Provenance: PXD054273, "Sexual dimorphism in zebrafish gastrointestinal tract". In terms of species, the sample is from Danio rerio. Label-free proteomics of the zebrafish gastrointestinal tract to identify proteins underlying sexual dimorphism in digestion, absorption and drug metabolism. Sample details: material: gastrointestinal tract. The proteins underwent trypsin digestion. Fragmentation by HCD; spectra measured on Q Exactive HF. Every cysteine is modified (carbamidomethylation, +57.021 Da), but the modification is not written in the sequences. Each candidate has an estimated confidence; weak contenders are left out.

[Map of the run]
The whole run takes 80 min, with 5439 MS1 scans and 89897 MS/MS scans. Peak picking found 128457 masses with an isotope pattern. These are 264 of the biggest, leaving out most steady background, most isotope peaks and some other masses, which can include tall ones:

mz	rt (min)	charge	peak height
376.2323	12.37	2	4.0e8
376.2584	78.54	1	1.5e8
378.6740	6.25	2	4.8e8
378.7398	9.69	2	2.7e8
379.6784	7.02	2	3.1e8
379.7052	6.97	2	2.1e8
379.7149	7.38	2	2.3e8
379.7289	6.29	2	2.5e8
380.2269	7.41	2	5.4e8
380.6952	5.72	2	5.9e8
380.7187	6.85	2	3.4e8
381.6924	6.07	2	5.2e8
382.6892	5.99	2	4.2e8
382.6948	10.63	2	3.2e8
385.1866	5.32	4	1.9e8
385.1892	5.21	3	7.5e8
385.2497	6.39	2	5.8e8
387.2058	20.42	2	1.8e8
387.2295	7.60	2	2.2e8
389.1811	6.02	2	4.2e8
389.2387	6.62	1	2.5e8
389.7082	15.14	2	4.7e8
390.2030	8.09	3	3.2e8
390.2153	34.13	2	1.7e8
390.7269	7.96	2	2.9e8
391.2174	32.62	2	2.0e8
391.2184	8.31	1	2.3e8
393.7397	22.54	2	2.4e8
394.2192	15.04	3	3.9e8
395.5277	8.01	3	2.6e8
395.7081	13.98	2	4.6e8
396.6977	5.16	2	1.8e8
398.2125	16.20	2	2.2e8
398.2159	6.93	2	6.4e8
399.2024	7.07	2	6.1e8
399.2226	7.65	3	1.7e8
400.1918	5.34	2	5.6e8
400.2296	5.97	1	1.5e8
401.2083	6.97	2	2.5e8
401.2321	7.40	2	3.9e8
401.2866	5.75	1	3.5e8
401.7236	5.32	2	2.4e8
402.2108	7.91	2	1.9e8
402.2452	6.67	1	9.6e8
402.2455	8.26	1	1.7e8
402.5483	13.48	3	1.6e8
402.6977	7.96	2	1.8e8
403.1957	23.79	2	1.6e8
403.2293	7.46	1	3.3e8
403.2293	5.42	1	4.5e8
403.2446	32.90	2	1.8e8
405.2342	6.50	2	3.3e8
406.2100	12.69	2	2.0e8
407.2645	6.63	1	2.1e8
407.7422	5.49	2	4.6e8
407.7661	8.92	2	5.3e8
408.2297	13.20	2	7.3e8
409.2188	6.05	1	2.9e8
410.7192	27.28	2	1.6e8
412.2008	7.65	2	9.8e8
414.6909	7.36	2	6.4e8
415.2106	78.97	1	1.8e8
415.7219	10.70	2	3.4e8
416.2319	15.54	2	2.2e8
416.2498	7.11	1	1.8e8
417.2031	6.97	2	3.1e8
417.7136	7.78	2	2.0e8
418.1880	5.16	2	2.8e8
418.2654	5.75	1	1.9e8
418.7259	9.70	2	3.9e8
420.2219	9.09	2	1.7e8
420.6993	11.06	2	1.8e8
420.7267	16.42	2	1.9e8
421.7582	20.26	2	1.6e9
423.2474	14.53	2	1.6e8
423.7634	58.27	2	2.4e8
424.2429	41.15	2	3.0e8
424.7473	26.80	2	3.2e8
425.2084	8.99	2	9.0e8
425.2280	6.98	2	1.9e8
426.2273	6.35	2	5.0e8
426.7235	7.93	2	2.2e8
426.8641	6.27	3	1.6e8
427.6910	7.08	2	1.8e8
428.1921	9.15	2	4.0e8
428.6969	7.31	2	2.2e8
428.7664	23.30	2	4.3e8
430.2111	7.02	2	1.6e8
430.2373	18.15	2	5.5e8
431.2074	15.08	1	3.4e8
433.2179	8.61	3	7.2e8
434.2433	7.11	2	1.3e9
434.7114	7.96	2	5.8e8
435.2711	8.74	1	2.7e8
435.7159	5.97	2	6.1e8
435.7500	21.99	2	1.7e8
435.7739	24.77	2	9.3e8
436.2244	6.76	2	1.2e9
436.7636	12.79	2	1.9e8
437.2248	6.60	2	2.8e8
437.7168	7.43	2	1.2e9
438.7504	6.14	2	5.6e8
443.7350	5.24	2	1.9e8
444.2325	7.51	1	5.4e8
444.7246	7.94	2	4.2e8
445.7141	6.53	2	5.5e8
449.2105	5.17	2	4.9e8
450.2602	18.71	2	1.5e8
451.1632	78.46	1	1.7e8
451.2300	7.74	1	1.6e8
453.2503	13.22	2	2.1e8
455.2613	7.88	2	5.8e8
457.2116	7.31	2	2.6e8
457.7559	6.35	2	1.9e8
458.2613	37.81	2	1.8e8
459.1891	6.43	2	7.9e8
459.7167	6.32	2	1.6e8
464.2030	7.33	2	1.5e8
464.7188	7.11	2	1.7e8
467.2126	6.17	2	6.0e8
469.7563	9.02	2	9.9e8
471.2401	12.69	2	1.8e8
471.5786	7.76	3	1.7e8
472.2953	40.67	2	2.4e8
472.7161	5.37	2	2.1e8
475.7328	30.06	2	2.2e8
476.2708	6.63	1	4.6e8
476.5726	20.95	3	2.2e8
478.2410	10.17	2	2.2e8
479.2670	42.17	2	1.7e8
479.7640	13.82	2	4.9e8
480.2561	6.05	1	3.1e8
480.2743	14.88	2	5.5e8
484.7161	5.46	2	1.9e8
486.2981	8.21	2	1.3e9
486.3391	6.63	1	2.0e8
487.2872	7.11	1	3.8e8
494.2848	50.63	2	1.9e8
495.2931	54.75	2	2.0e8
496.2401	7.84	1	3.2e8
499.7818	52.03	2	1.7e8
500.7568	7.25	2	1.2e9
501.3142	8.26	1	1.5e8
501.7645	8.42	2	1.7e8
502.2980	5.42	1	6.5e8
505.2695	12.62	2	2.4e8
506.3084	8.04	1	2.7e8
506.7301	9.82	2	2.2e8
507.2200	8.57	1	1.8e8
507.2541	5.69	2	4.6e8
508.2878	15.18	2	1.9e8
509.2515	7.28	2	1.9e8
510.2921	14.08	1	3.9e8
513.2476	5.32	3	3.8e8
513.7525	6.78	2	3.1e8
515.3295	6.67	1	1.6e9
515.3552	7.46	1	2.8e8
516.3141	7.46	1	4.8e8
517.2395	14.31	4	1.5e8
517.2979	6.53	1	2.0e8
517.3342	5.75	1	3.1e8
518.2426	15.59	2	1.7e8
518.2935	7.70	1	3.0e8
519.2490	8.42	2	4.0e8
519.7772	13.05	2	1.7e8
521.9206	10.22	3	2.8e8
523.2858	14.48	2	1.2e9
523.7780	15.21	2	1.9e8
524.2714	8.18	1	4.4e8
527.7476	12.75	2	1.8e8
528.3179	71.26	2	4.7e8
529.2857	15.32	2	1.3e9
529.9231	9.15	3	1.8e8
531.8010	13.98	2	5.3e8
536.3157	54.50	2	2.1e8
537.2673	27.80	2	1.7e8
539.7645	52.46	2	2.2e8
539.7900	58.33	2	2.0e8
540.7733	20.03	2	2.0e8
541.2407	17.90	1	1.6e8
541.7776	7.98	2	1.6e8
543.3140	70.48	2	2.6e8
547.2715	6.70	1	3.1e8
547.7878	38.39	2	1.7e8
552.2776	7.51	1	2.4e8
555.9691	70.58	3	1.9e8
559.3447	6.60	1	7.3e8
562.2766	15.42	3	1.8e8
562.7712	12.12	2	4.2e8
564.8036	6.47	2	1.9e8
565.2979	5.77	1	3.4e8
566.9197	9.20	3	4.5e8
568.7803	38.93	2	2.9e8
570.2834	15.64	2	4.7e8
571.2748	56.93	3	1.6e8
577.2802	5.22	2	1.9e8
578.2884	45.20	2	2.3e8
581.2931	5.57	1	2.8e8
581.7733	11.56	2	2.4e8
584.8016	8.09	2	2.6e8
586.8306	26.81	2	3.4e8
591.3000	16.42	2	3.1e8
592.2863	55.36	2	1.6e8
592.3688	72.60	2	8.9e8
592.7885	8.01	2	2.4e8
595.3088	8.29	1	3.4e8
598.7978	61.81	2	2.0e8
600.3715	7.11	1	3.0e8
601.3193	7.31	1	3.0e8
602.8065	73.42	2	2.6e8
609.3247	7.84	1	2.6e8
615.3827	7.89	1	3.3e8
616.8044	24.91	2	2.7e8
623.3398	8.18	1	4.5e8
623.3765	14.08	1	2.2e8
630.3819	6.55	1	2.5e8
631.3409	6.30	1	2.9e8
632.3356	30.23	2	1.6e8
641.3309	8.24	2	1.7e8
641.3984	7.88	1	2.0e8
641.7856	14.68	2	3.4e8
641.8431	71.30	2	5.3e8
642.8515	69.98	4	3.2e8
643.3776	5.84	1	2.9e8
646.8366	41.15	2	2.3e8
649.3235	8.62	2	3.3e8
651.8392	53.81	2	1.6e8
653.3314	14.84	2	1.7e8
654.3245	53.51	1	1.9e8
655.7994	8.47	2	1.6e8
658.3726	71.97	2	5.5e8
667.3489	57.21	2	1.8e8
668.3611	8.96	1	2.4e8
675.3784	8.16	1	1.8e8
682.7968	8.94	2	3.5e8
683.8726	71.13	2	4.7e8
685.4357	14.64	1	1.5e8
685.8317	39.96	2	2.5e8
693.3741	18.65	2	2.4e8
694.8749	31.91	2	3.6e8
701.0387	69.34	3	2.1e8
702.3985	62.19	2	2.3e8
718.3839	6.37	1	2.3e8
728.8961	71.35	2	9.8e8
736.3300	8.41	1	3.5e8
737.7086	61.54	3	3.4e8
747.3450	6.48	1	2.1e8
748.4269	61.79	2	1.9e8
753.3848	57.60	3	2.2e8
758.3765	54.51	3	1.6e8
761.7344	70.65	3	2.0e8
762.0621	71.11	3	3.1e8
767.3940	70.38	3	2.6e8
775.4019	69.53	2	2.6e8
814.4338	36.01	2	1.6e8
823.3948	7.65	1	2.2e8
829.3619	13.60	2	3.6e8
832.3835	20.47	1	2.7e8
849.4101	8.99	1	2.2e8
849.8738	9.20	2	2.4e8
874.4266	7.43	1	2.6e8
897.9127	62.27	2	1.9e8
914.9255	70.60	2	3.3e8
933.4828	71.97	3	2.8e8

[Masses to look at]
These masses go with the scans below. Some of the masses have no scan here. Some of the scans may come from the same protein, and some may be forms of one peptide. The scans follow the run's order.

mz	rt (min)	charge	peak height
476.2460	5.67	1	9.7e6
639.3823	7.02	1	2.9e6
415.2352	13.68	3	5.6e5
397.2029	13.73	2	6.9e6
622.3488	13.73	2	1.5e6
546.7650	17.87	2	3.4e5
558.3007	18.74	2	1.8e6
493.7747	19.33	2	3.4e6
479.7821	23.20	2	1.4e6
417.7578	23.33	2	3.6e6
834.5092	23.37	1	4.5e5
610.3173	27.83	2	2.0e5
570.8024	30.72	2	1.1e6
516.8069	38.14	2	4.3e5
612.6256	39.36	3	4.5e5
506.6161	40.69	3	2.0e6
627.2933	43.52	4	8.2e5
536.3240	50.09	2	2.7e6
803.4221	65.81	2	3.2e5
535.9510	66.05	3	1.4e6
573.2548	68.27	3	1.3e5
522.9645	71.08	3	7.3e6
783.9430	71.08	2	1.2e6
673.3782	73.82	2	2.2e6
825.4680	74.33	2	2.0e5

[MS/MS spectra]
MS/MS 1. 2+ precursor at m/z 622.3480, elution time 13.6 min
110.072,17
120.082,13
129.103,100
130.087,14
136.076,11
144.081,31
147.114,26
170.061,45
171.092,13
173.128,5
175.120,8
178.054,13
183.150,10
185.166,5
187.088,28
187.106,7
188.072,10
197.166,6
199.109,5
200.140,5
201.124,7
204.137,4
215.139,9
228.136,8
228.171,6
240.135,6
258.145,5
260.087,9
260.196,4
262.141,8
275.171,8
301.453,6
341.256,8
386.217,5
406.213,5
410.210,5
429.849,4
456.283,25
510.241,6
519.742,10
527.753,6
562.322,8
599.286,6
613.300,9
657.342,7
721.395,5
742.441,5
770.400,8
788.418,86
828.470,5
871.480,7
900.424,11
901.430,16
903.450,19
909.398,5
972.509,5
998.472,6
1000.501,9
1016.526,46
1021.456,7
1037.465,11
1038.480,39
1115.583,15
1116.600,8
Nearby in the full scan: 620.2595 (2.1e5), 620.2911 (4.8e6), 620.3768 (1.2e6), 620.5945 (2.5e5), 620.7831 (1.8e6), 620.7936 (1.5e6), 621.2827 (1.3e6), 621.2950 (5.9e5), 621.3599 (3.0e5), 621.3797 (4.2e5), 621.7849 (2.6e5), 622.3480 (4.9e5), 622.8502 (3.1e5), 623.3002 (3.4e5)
Best match: KVLDPEGTGSIK
Confidence: 0.99
From: Myosin regulatory light chain 2, skeletal muscle isoform A (mylpfa, O93409)
Interpreted peaks:
y1-H2O 129.103
y1-NH3 130.087
y1 147.114
b2 228.171
int. GSI-H2O 240.135
int. GSI 258.145
y2 260.196
b3 341.256
b4 456.283
y6 562.322
b7-H2O 721.395
y8-H2O 770.400
y8 788.418
y9 903.450
y10 1016.526
y11 1115.583

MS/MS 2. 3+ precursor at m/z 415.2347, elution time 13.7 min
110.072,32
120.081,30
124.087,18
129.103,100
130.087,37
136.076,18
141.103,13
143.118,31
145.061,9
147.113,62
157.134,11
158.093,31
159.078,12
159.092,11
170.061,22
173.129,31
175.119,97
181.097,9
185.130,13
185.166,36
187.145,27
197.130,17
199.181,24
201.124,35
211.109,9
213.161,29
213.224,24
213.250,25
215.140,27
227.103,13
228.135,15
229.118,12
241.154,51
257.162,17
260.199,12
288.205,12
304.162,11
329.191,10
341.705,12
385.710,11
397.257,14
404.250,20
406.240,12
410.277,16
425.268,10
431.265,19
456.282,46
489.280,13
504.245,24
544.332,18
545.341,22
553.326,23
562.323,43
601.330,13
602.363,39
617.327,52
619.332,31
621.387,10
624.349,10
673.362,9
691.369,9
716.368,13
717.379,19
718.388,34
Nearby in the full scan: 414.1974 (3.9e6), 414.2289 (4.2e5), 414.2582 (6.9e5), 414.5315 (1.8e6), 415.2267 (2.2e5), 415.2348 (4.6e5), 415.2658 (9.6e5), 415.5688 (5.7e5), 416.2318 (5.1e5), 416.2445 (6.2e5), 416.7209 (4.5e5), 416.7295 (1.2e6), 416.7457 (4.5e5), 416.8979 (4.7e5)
The same neutral mass as scan 1, in a different charge state and at about the same time. The peaks in common include scan 1's b4, y1, y2 and y6.
Best match: KVLDPEGTGSIK
Confidence: 0.99
From: Myosin regulatory light chain 2, skeletal muscle isoform A (mylpfa, O93409)
Interpreted peaks:
y1-H2O 129.103
y1-NH3 130.087
y1 147.113
y2 260.199
y8-H2O 2+ 385.710
y4 404.250
b4 456.282
b5 553.326
y6 562.323
y7-H2O 673.362
y7 691.369

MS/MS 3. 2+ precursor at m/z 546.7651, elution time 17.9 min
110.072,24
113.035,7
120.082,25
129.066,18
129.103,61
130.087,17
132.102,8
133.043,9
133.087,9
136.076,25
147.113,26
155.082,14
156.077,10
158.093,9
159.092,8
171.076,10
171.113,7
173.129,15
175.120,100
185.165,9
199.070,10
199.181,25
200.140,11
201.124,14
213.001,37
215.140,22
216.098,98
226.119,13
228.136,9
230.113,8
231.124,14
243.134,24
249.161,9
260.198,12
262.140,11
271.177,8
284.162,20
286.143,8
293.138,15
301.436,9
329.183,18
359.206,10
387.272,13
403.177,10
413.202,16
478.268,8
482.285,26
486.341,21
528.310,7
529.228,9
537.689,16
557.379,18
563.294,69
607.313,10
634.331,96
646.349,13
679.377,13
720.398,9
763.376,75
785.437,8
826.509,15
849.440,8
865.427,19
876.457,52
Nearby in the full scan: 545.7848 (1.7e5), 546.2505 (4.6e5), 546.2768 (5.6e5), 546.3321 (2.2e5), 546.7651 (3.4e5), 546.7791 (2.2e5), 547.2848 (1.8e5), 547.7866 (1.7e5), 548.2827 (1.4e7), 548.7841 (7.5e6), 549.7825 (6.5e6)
Best match: NEELEAM(+15.99)IK
Confidence: 0.90
From: Myosin regulatory light chain 2, skeletal muscle isoform A (mylpfa, O93409)
Interpreted peaks:
y1-H2O 129.103
y1-NH3 130.087
y1 147.113
a2 216.098
y4-NH3 2+ 231.124
y2 260.198
y4 478.268
y5 607.313
y6 720.398
y7-CH4SO 785.437
y7 849.440

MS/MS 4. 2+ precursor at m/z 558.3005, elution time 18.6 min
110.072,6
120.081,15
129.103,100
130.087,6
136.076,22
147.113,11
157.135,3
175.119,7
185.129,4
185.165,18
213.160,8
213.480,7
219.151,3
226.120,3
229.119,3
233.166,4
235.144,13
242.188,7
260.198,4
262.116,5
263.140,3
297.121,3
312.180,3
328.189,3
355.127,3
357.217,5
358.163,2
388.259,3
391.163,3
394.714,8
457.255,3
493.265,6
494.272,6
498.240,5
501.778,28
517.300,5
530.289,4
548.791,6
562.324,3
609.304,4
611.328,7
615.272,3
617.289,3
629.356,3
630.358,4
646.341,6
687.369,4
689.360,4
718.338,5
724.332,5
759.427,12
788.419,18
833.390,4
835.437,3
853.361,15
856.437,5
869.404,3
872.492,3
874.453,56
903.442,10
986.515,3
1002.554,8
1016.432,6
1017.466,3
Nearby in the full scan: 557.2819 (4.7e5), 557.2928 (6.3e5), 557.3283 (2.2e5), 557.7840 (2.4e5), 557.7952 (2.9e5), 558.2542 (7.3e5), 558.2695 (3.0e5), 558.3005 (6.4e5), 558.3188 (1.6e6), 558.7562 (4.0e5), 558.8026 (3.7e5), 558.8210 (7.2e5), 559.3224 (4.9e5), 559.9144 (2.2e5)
Relative to scan 1, this peptide measures about 128.09 Da lighter. Recurring here: that scan's y1, y2, y6, y8 and y9. Moved by the same mass: scan 1's b3 to 213.160 (b2 here), b4 to 328.189 (b3 here).
Best match: VLDPEGTGSIK
Confidence: 0.98
From: Myosin regulatory light chain 2, skeletal muscle isoform A (mylpfa, O93409)
Interpreted peaks:
y1-H2O 129.103
y1-NH3 130.087
y1 147.113
a2 185.165
b2 213.160
y2 260.198
b3 328.189
y8 2+ 394.714
y6 562.324
y8 788.419
y9 903.442
Another precursor seems to contribute: IKDLEEQLK (2+, m/z 558.32): b2 242.188, b3 357.217, y3 388.259, y4 517.300, y5 646.341, y6 759.427, y7 874.453, y8 1002.554

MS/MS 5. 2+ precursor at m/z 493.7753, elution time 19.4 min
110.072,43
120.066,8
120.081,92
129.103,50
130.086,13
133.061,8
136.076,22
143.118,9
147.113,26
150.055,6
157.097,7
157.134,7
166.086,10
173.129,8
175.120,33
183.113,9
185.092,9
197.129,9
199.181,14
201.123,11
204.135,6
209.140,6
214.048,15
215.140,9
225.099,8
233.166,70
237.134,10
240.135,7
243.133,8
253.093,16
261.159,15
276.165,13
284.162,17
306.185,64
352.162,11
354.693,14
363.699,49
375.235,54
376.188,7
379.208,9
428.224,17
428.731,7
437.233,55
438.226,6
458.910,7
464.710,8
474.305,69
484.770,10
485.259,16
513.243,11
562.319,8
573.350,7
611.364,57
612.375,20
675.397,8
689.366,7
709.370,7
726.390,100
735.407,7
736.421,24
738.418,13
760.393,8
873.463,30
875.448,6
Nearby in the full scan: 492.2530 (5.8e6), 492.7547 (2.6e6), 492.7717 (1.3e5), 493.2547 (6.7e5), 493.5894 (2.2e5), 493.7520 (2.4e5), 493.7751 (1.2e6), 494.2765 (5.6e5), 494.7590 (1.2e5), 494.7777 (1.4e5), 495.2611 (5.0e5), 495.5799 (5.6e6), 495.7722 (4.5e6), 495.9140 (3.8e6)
Best match: LFDHVVTR
Confidence: 0.99
From: Unconventional myosin-VI (myo6a, A0A8M9PH95)
Interpreted peaks:
imm(H) 110.072
imm(F) 120.081
int. VT-CO 173.129
y1 175.120
int. VT-H2O 183.113
int. VT 201.123
int. HV-CO 209.140
int. DH-CO 225.099
a2 233.166
int. HV 237.134
int. DH 253.093
b2 261.159
y2 276.165
y5 2+ 306.185
int. DHV 352.162
y6-H2O 2+ 354.693
y6 2+ 363.699
y3 375.235
b3 376.188
y7-H2O 2+ 428.224
y7 2+ 437.233
y4 474.305
precursor-H2O 2+ 484.770
precursor-NH3 2+ 485.259
b4 513.243
y5 611.364
y6-NH3 709.370
y6 726.390
y7 873.463

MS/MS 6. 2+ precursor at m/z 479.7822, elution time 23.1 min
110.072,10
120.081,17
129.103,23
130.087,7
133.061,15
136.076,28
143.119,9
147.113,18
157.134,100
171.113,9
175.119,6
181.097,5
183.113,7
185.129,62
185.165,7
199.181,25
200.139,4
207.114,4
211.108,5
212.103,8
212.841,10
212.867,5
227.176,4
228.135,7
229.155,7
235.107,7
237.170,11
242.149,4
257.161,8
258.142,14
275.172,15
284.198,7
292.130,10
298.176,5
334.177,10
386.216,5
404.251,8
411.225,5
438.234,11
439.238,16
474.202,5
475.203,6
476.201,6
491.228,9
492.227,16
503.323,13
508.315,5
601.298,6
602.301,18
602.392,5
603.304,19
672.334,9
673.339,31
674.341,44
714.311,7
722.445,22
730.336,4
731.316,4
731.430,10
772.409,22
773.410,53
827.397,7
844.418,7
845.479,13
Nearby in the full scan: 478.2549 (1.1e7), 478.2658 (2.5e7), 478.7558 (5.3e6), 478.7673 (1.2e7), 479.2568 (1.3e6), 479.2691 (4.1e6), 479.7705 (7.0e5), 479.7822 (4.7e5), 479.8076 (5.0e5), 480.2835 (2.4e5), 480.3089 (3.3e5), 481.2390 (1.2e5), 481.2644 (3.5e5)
Best match: LNEVVSGLK
Confidence: 0.85
Also possible: LNVEVKEK - 0.05
From: Unconventional myosin-VI (myo6a, A0A8M9PH95)
Interpreted peaks under the best match:
y1-H2O 129.103
y1-NH3 130.087
y1 147.113
a2 200.139
b2-NH3 211.108
b2 228.135
y4 404.251
b4-H2O 438.234
y5 503.323
y6 602.392
y7 731.430
y8 845.479

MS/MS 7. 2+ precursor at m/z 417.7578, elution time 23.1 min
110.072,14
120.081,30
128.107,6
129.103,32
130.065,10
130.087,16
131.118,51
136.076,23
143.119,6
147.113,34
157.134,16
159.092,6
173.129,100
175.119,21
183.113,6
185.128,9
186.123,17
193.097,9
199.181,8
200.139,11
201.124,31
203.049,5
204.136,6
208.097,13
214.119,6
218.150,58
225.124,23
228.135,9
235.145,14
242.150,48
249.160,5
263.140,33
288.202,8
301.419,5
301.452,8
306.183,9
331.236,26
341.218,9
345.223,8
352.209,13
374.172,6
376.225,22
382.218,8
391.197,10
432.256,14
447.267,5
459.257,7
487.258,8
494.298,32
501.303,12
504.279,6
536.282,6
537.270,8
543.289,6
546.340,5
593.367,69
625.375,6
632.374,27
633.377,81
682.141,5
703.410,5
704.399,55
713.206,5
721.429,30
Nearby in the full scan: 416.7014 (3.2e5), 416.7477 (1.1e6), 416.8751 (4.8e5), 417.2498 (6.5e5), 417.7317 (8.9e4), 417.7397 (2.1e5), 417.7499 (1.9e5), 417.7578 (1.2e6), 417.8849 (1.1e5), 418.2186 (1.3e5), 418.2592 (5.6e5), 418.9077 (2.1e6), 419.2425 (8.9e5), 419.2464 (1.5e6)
Best match: LQVYIAK
Confidence: 0.99
From: Olfactomedin-4 isoform X2 (olfm4.1, A0AC58HP63)
Interpreted peaks:
y1-H2O 129.103
y1-NH3 130.087
imm(Y) 136.076
y1 147.113
y2-H2O 200.139
y2-NH3 201.124
y2 218.150
b2-NH3 225.124
b2 242.150
y3 331.236
b3 341.218
int. VYI 376.225
int. QVY 391.197
b4-NH3 487.258
y4 494.298
b4 504.279
y5 593.367
y6-NH3 704.399
y6 721.429

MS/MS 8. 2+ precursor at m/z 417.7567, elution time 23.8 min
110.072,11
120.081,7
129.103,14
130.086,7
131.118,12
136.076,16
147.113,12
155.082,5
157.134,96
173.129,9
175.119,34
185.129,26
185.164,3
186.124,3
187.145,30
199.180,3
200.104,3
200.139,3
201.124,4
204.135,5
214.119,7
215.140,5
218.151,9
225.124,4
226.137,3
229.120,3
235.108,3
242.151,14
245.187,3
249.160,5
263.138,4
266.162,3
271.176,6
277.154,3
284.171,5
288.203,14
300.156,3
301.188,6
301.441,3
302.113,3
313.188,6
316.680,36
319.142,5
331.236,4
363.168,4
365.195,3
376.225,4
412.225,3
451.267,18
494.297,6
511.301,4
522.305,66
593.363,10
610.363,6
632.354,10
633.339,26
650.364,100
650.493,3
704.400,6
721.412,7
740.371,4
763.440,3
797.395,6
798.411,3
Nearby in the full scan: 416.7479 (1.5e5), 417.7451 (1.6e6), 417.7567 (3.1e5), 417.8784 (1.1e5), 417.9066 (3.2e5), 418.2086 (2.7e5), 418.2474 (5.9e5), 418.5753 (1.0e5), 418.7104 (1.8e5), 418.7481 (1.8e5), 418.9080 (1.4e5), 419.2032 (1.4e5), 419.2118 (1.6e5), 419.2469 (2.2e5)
Same precursor as scan 7. Recurring here: that scan's b2, y1, y2, y3, y4 and y5.
Best match: LQVYIAK
Confidence: 0.90
From: Olfactomedin-4 isoform X2 (olfm4.1, A0AC58HP63)
Interpreted peaks:
y1-H2O 129.103
y1-NH3 130.086
imm(Y) 136.076
y1 147.113
y2-H2O 200.139
y2-NH3 201.124
y2 218.151
b2-NH3 225.124
b2 242.151
y3 331.236
y4 494.297
y5 593.363
y6-NH3 704.400
y6 721.412

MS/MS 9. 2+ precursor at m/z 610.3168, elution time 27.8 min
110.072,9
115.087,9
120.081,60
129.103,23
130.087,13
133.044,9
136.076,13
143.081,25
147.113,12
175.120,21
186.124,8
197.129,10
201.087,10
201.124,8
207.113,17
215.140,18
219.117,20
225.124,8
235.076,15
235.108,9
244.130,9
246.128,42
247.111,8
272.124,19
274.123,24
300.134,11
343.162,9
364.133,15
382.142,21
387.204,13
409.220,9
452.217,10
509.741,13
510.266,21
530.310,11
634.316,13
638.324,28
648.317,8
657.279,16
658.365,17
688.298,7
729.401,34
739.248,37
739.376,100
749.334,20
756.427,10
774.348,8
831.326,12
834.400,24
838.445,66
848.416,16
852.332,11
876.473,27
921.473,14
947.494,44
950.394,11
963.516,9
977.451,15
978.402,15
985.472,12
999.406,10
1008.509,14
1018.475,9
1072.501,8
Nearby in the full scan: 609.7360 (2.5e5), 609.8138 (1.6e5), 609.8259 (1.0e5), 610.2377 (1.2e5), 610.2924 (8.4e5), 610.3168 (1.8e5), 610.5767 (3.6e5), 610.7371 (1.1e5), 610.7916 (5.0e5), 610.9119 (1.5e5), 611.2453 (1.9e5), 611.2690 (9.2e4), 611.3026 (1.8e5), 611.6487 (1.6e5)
Best match: AAEAFAQLNQR isolated at M+1
Confidence: 0.99
From: Epidermal growth factor receptor kinase substrate 8-like protein 2 isoform X1 (eps8l2, A0AC58IWP4)
Interpreted peaks:
a2 115.087
imm(F) 120.081
b2 143.081
y1 175.120
a3 244.130
b3 272.124
b4 343.162
y4 530.310
y5 658.365
y6 729.401
y7 876.473

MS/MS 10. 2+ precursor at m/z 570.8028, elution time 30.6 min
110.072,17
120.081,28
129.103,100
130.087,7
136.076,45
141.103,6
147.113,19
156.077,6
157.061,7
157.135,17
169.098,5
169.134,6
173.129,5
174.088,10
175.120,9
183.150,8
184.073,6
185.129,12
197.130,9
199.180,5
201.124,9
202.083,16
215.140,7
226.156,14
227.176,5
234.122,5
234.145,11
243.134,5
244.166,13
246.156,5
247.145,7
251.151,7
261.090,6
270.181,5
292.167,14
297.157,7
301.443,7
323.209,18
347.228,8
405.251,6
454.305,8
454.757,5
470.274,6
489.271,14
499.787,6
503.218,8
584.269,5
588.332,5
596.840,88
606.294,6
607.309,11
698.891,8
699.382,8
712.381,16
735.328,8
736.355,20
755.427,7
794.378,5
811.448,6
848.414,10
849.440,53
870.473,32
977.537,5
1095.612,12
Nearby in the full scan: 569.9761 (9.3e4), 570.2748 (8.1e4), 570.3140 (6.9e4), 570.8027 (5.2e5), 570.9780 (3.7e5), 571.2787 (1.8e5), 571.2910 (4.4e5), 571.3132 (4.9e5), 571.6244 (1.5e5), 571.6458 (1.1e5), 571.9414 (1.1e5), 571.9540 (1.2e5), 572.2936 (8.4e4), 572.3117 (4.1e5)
Best match: YKLEMEISK
Confidence: 0.99
From: Olfactomedin-4 isoform X2 (olfm4.1, A0AC58HP63)
Interpreted peaks:
y1-H2O 129.103
y1-NH3 130.087
imm(Y) 136.076
y1 147.113
y2 234.145
b2 292.167
y3 347.228
b3 405.251
y8 2+ 489.271
int. LEME 503.218
y5 607.309
y6 736.355
b6 794.378
y7 849.440
y8 977.537

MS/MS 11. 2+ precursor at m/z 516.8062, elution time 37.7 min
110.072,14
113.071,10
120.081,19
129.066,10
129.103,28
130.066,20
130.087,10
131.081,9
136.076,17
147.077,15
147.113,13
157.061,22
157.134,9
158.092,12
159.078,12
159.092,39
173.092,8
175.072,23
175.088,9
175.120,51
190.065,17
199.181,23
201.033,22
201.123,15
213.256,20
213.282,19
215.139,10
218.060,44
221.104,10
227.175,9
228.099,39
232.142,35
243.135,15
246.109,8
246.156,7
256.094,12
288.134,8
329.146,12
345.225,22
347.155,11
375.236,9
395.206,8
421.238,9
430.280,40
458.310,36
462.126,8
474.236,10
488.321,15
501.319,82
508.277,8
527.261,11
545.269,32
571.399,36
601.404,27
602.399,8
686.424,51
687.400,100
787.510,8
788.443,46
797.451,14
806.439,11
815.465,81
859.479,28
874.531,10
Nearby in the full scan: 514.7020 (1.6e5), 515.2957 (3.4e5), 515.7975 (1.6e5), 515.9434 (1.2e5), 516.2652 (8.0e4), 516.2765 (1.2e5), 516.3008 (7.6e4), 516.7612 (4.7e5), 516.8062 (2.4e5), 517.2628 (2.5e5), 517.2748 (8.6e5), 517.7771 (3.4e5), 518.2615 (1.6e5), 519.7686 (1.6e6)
Best match: ASSSVLISIR
Confidence: 0.90
From: Olfactomedin-4 isoform X2 (olfm4.1, A0AC58HP63)
Interpreted peaks:
a2 131.081
y1-NH3 158.092
b2 159.078
y1 175.120
b3-H2O 228.099
b3 246.109
y3 375.236
y4 488.321
y5 601.404
y7 787.510
y8 874.531

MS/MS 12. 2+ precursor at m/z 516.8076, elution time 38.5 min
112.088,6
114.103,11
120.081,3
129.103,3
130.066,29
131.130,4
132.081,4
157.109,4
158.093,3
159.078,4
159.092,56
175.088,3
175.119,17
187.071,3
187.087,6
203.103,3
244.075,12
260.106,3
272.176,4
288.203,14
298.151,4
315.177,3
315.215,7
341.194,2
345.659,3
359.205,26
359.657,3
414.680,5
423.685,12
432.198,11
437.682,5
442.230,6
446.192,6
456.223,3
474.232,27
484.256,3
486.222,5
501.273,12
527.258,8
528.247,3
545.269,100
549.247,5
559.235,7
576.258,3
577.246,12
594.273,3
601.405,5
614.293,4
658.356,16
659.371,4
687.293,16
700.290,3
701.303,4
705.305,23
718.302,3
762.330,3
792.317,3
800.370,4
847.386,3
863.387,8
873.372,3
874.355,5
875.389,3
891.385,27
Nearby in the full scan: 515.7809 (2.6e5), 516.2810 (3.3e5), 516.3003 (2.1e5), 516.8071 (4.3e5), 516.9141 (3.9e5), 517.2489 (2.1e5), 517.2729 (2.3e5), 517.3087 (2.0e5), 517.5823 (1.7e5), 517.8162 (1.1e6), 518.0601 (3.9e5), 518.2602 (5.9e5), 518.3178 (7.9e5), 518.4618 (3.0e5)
Same precursor as scan 11. Recurring here: scan 11's b2, y1 and y5.
Best match: ASSSVLISIR
Confidence: 0.65
From: Olfactomedin-4 isoform X2 (olfm4.1, A0AC58HP63), if the peptide is right
Interpreted peaks:
imm(R-NH3) 112.088
y1-H2O 157.109
y1-NH3 158.093
b2 159.078
y1 175.119
y2 288.203
y5 601.405

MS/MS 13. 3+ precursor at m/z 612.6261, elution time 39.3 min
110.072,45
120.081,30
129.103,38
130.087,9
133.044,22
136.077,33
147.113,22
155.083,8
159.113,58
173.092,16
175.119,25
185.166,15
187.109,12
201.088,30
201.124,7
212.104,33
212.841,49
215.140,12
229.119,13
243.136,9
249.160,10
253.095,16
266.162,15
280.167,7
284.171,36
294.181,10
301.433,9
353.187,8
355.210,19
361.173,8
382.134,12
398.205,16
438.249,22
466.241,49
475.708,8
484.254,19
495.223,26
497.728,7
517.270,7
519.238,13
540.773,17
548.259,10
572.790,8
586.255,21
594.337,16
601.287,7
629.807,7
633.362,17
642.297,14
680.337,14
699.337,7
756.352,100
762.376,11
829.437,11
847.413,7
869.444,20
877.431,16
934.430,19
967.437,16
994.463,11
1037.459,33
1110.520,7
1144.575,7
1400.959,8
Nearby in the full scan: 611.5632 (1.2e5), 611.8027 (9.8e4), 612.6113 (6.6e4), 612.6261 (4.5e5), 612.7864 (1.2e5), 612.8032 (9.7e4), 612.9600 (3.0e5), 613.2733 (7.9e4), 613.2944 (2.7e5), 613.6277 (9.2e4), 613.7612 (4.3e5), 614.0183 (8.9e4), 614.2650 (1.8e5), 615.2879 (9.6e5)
Best match: HDEIFNPNIGICNHR
Confidence: 0.99
From: Olfactomedin-4 isoform X2 (olfm4.1, A0AC58HP63)
Interpreted peaks:
imm(H) 110.072
imm(F) 120.081
imm(C(cam)) 133.044
y1 175.119
b2 253.095
b3 382.134
b8-NH3 2+ 475.708
b4 495.223
y9 2+ 540.773
y4 586.255
b5 642.297
y5 699.337
y6 756.352
y7 869.444
b8 967.437

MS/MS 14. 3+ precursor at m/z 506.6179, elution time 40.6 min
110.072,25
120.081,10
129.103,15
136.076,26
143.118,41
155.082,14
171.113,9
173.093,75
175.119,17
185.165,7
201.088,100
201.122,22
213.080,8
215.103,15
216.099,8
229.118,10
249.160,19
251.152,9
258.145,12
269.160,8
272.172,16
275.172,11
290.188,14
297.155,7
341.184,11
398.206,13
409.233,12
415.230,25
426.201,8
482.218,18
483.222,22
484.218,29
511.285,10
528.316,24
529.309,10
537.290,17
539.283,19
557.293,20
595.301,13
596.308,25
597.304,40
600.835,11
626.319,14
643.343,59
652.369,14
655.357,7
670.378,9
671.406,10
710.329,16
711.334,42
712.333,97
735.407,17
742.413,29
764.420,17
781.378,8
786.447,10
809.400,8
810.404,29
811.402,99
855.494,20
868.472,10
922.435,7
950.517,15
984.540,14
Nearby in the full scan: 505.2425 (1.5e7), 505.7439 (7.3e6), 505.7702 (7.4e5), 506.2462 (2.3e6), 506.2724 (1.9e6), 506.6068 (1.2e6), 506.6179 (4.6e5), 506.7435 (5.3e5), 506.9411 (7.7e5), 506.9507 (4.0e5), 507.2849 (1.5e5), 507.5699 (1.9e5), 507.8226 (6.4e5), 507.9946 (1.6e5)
Best match: VQQVSLPTLHPNGK
Confidence: 0.60
From: Lysine (K)-specific demethylase 5Ba isoform X1 (kdm5ba, A0AC58GPI5), if the peptide is right
Interpreted peaks:
imm(H) 110.072
y1-H2O 129.103
y4-NH3 398.206
y4 415.230
b11 2+ 600.835
b7-NH3 735.407
Another precursor seems to contribute: AEVDIFCR (2+, m/z 505.24): y1 175.119, b2 201.088, y3 482.218, y4 595.301, y5 710.329, y6 809.400

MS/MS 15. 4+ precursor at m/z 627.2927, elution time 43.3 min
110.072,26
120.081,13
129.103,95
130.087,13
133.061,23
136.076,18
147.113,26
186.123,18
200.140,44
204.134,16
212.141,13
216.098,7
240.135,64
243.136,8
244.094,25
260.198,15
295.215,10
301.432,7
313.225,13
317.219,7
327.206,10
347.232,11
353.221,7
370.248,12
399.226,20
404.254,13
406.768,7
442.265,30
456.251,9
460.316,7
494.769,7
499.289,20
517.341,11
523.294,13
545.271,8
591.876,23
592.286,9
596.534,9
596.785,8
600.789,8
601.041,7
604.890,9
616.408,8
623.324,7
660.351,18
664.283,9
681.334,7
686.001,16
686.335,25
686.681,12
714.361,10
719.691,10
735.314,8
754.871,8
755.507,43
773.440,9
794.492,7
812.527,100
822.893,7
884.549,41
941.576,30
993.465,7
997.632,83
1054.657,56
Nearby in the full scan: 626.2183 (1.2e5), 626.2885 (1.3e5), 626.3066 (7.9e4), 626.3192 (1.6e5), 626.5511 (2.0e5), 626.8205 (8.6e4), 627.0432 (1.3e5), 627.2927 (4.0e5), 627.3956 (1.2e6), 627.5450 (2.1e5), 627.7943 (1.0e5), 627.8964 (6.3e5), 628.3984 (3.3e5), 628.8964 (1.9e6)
Best match: no confident match

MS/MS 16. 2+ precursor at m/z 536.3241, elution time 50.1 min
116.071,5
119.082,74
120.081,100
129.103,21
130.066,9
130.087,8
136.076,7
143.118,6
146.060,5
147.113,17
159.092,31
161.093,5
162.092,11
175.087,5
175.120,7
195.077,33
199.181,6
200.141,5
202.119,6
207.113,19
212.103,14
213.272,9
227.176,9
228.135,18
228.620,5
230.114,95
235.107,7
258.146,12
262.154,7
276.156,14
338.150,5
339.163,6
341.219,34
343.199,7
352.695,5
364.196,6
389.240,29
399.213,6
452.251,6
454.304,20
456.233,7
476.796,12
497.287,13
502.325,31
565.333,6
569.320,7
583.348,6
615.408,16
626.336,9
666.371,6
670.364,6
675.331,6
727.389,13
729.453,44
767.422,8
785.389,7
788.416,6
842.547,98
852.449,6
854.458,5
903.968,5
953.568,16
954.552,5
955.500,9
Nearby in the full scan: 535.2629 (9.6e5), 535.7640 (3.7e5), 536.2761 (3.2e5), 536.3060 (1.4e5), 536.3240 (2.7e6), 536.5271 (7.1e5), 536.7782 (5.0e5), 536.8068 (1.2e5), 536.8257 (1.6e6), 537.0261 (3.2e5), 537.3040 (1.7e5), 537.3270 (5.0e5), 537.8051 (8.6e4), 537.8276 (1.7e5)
Best match: TQLNILLEK
Confidence: 0.75
Also possible: TQLNLLLEK - 0.20
From: Unconventional myosin-VI (myo6a, A0A8M9PH95)
Interpreted peaks under the best match:
y1-H2O 129.103
y1-NH3 130.087
y1 147.113
int. IL-CO 199.181
int. LN-CO 200.141
a2 202.119
b2-H2O 212.103
int. IL 227.176
int. LN 228.135
b2 230.114
y2-H2O 258.146
y2 276.156
int. LNI 341.219
b3 343.199
y3 389.240
int. LNIL 454.304
y8-H2O 2+ 476.796
y4 502.325
y5 615.408
y6 729.453
y8-NH3 953.568

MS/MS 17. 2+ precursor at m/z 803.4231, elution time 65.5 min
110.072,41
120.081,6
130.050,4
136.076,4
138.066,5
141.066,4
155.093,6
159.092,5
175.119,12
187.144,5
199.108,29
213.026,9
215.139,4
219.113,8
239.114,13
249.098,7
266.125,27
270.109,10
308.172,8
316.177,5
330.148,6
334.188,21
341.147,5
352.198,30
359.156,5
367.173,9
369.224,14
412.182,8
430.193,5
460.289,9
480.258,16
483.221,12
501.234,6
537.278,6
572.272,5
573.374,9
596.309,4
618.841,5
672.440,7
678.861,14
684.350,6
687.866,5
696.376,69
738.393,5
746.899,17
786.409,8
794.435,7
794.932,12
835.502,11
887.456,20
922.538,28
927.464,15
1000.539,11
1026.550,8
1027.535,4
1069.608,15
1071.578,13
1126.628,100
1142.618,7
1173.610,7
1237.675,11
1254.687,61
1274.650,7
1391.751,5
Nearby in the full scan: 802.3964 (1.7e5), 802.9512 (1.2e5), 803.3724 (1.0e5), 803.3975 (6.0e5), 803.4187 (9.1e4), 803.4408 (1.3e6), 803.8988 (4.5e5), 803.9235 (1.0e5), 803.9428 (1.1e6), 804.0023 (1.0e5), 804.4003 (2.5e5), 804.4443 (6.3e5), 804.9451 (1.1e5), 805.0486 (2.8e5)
Best match: AFITFVSDNSVLHR
Confidence: 0.90
From: Choline transporter-like protein (slc44a1a, F1Q9M4)
Interpreted peaks:
imm(H) 110.072
imm(F) 120.081
y1 175.119
b2 219.113
y8 927.464
y10 1173.610
y11 1274.650
Another precursor seems to contribute: ITHQGFSYVLSVVR (2+, m/z 803.44): b2 215.139, b3 352.198, y4 460.289, b4 480.258, b5 537.278, y5 573.374, y6 672.440, b6 684.350, y7 835.502, y8 922.538, y9 1069.608, y10 1126.628, y11 1254.687, y12 1391.751

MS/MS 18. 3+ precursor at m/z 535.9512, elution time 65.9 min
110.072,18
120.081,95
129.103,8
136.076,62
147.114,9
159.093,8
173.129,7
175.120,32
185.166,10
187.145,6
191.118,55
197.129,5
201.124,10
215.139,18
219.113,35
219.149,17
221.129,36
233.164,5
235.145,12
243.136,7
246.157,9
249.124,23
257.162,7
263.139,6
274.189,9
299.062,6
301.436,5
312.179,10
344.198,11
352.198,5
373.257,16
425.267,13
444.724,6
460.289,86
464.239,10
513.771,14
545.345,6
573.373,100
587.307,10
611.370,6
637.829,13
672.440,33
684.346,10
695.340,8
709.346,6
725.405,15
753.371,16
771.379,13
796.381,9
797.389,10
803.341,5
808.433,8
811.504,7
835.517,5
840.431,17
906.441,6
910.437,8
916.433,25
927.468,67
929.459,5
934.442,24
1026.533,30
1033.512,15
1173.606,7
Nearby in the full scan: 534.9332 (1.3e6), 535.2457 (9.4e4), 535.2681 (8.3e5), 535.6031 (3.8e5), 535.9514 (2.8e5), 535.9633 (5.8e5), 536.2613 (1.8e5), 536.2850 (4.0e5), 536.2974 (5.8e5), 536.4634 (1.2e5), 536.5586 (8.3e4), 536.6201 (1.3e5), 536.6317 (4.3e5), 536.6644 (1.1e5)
Same neutral mass as scan 17, at another charge and at about the same time. The peaks in common include scan 17's b2, y1, y8 and y10.
Best match: AFITFVSDNSVLHR
Confidence: 0.99
From: Choline transporter-like protein (slc44a1a, F1Q9M4)
Interpreted peaks:
imm(H) 110.072
imm(F) 120.081
y1 175.120
a2 191.118
b2 219.113
y2 312.179
y3 425.267
y8 2+ 464.239
y9 2+ 513.771
y10 2+ 587.307
y5 611.370
y11 2+ 637.829
y6 725.405
y7 840.431
y8-NH3 910.437
y8 927.468
y9 1026.533
y10 1173.606
Another precursor seems to contribute: ITHQGFSYVLSVVR (3+, m/z 535.96): b2 215.139, y2 274.189, b3 352.198, y3 373.257, y4 460.289, y5 573.373, y6 672.440, b6 684.346, b7 771.379, b8 934.442, b9 1033.512

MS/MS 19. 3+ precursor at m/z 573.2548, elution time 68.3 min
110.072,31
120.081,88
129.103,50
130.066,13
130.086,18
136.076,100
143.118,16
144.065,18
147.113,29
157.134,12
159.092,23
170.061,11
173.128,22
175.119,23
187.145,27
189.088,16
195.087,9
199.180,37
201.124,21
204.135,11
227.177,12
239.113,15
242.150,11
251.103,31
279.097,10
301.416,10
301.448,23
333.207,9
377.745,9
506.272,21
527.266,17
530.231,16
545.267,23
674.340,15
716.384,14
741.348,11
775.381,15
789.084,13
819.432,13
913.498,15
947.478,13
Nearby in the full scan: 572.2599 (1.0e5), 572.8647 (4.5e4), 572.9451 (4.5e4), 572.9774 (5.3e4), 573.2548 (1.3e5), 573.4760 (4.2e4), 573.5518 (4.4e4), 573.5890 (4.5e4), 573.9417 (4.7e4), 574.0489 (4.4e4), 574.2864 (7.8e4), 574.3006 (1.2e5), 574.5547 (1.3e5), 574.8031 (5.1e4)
Best match: unknown

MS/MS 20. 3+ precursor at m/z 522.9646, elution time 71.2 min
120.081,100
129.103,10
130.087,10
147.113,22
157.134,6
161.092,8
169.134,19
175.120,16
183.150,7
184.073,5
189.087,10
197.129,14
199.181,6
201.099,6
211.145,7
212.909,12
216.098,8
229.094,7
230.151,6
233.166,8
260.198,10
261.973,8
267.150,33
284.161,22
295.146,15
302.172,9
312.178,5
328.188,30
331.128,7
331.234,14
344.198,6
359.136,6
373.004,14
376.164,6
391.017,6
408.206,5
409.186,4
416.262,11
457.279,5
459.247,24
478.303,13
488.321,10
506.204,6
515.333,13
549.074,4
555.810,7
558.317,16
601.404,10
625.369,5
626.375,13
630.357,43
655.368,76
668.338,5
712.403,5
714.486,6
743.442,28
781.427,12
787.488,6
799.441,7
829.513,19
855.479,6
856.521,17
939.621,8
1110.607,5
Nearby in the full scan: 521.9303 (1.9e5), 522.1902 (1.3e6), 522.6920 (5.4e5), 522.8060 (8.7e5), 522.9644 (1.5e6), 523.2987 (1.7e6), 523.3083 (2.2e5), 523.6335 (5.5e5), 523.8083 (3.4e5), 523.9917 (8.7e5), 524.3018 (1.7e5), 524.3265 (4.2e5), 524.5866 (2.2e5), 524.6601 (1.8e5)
Best match: LPVFPSASLPVFHR
Confidence: 0.99
From: Choline transporter-like protein (slc44a1a, F1Q9M4)
Interpreted peaks:
imm(F) 120.081
y1 175.120
a2 183.150
b2 211.145
y2 312.178
y5 2+ 328.188
int. PVF 344.198
b4 457.279
y3 459.247
y10 2+ 555.810
y4 558.317
y5 655.368
b7 712.403
b8-H2O 781.427
b8 799.441
y7 855.479
y10 1110.607

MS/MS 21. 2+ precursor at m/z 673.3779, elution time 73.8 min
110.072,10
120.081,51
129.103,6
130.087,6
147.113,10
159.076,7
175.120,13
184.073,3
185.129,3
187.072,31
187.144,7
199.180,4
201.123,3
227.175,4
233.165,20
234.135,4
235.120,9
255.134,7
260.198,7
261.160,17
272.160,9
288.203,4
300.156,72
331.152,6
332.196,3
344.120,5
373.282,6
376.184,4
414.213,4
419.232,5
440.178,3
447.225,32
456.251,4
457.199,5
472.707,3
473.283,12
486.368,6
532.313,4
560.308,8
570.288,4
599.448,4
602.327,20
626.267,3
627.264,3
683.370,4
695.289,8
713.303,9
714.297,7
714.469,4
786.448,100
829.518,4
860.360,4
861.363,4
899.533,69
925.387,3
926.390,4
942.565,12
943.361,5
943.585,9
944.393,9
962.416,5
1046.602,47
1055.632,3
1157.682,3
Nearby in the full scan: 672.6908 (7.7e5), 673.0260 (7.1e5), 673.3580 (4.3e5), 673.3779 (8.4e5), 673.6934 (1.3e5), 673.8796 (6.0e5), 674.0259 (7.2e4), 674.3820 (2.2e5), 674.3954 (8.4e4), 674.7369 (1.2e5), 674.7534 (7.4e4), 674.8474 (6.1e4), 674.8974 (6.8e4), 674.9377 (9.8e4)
Best match: DALFILAENALR
Confidence: 0.99
From: Choline transporter-like protein (slc44a1a, F1Q9M4)
Interpreted peaks:
imm(F) 120.081
a2 159.076
y1 175.120
int. AL 185.129
b2 187.072
int. IL-CO 199.180
int. IL 227.175
int. LF-CO 233.165
int. LF 261.160
a3 272.160
y2 288.203
b3 300.156
int. ALF 332.196
a4 419.232
b4 447.225
y4 473.283
a5 532.313
b5 560.308
y5 602.327
y7 786.448
y8 899.533
y9 1046.602
Another precursor seems to contribute: HPNYNSFTINNDILLIK (3+, m/z 672.69): y1 147.113, b2 235.120, y2 260.198, y3 373.282, y4 486.368, y5 599.448, b5 626.267, b6 713.303, y8 942.565

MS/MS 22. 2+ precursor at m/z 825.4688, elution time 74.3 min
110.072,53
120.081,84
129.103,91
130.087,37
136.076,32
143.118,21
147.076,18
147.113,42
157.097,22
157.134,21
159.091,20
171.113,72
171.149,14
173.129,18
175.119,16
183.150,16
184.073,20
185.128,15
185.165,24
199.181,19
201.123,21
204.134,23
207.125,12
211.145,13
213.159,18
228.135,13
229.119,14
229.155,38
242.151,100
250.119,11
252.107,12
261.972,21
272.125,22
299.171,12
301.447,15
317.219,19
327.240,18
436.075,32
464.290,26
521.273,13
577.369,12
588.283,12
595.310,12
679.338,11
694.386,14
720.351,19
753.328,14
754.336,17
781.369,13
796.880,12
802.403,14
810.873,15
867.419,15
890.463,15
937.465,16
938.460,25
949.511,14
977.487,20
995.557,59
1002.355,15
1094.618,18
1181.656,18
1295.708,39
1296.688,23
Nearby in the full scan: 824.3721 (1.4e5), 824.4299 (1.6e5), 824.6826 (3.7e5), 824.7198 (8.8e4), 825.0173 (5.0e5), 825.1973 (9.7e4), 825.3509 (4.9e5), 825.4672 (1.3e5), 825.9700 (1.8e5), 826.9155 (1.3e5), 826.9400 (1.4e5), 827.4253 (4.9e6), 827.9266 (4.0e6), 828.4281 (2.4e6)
Best match: VAAINSVGDFVLFLGK
Confidence: 0.99
From: Choline transporter-like protein (slc44a1a, F1Q9M4)
Interpreted peaks:
imm(F) 120.081
y1-H2O 129.103
y1-NH3 130.087
a2 143.118
y1 147.113
b2 171.113
y2 204.134
b3 242.151
int. VGD 272.125
int. AIN 299.171
y3 317.219
y4 464.290
y5 577.369
b8-H2O 694.386
y9 995.557
y10 1094.618
y11 1181.656
y12 1295.708

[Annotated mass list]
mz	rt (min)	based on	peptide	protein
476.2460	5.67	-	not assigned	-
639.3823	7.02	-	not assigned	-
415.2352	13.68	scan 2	KVLDPEGTGSIK	mylpfa
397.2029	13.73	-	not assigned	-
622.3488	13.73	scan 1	KVLDPEGTGSIK	mylpfa
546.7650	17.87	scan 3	NEELEAM(+15.99)IK	mylpfa
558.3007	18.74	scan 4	VLDPEGTGSIK	mylpfa
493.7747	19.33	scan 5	LFDHVVTR	myo6a
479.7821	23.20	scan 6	LNEVVSGLK	myo6a
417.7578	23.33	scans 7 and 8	LQVYIAK	olfm4.1
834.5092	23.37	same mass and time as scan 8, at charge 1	LQVYIAK	olfm4.1
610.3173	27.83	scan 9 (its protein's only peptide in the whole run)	AAEAFAQLNQR isolated at M+1	eps8l2 (rests on one peptide)
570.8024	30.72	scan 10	YKLEMEISK	olfm4.1
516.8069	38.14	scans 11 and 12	ASSSVLISIR	olfm4.1
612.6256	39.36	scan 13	HDEIFNPNIGICNHR	olfm4.1
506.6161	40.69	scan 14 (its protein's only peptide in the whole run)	VQQVSLPTLHPNGK (uncertain)	kdm5ba, if the peptide is right (rests on one peptide)
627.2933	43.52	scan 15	not assigned	-
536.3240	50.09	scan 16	TQLNILLEK (I or L uncertain)	myo6a
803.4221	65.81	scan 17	AFITFVSDNSVLHR	slc44a1a
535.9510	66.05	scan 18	AFITFVSDNSVLHR	slc44a1a
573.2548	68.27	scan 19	not assigned	-
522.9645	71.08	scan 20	LPVFPSASLPVFHR	slc44a1a
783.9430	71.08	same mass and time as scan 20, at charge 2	LPVFPSASLPVFHR	slc44a1a
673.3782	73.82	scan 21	DALFILAENALR	slc44a1a
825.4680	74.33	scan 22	VAAINSVGDFVLFLGK	slc44a1a

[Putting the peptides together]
- Scans 1, 2, 3 and 4: 3 peptides of Myosin regulatory light chain 2, skeletal muscle isoform A (mylpfa, O93409). These scans cover residues 65-73 and 106-117 of its 169 residues.
- Scans 5, 6 and 16: 3 peptides of Unconventional myosin-VI (myo6a, A0A8M9PH95). These scans cover residues 431-438, 648-656 and 852-860 of its 1288 residues.
- Scans 7, 8, 10, 11 and 13: 4 peptides of Olfactomedin-4 isoform X2 (olfm4.1, A0AC58HP63). These scans cover residues 56-64, 72-78, 124-133 and 176-190 of its 461 residues. Scan 12 may belong here too.
- Scans 17, 18, 20, 21 and 22: 4 peptides of Choline transporter-like protein (slc44a1a, F1Q9M4). These scans cover residues 157-170, 185-198 and 513-540 of its 651 residues.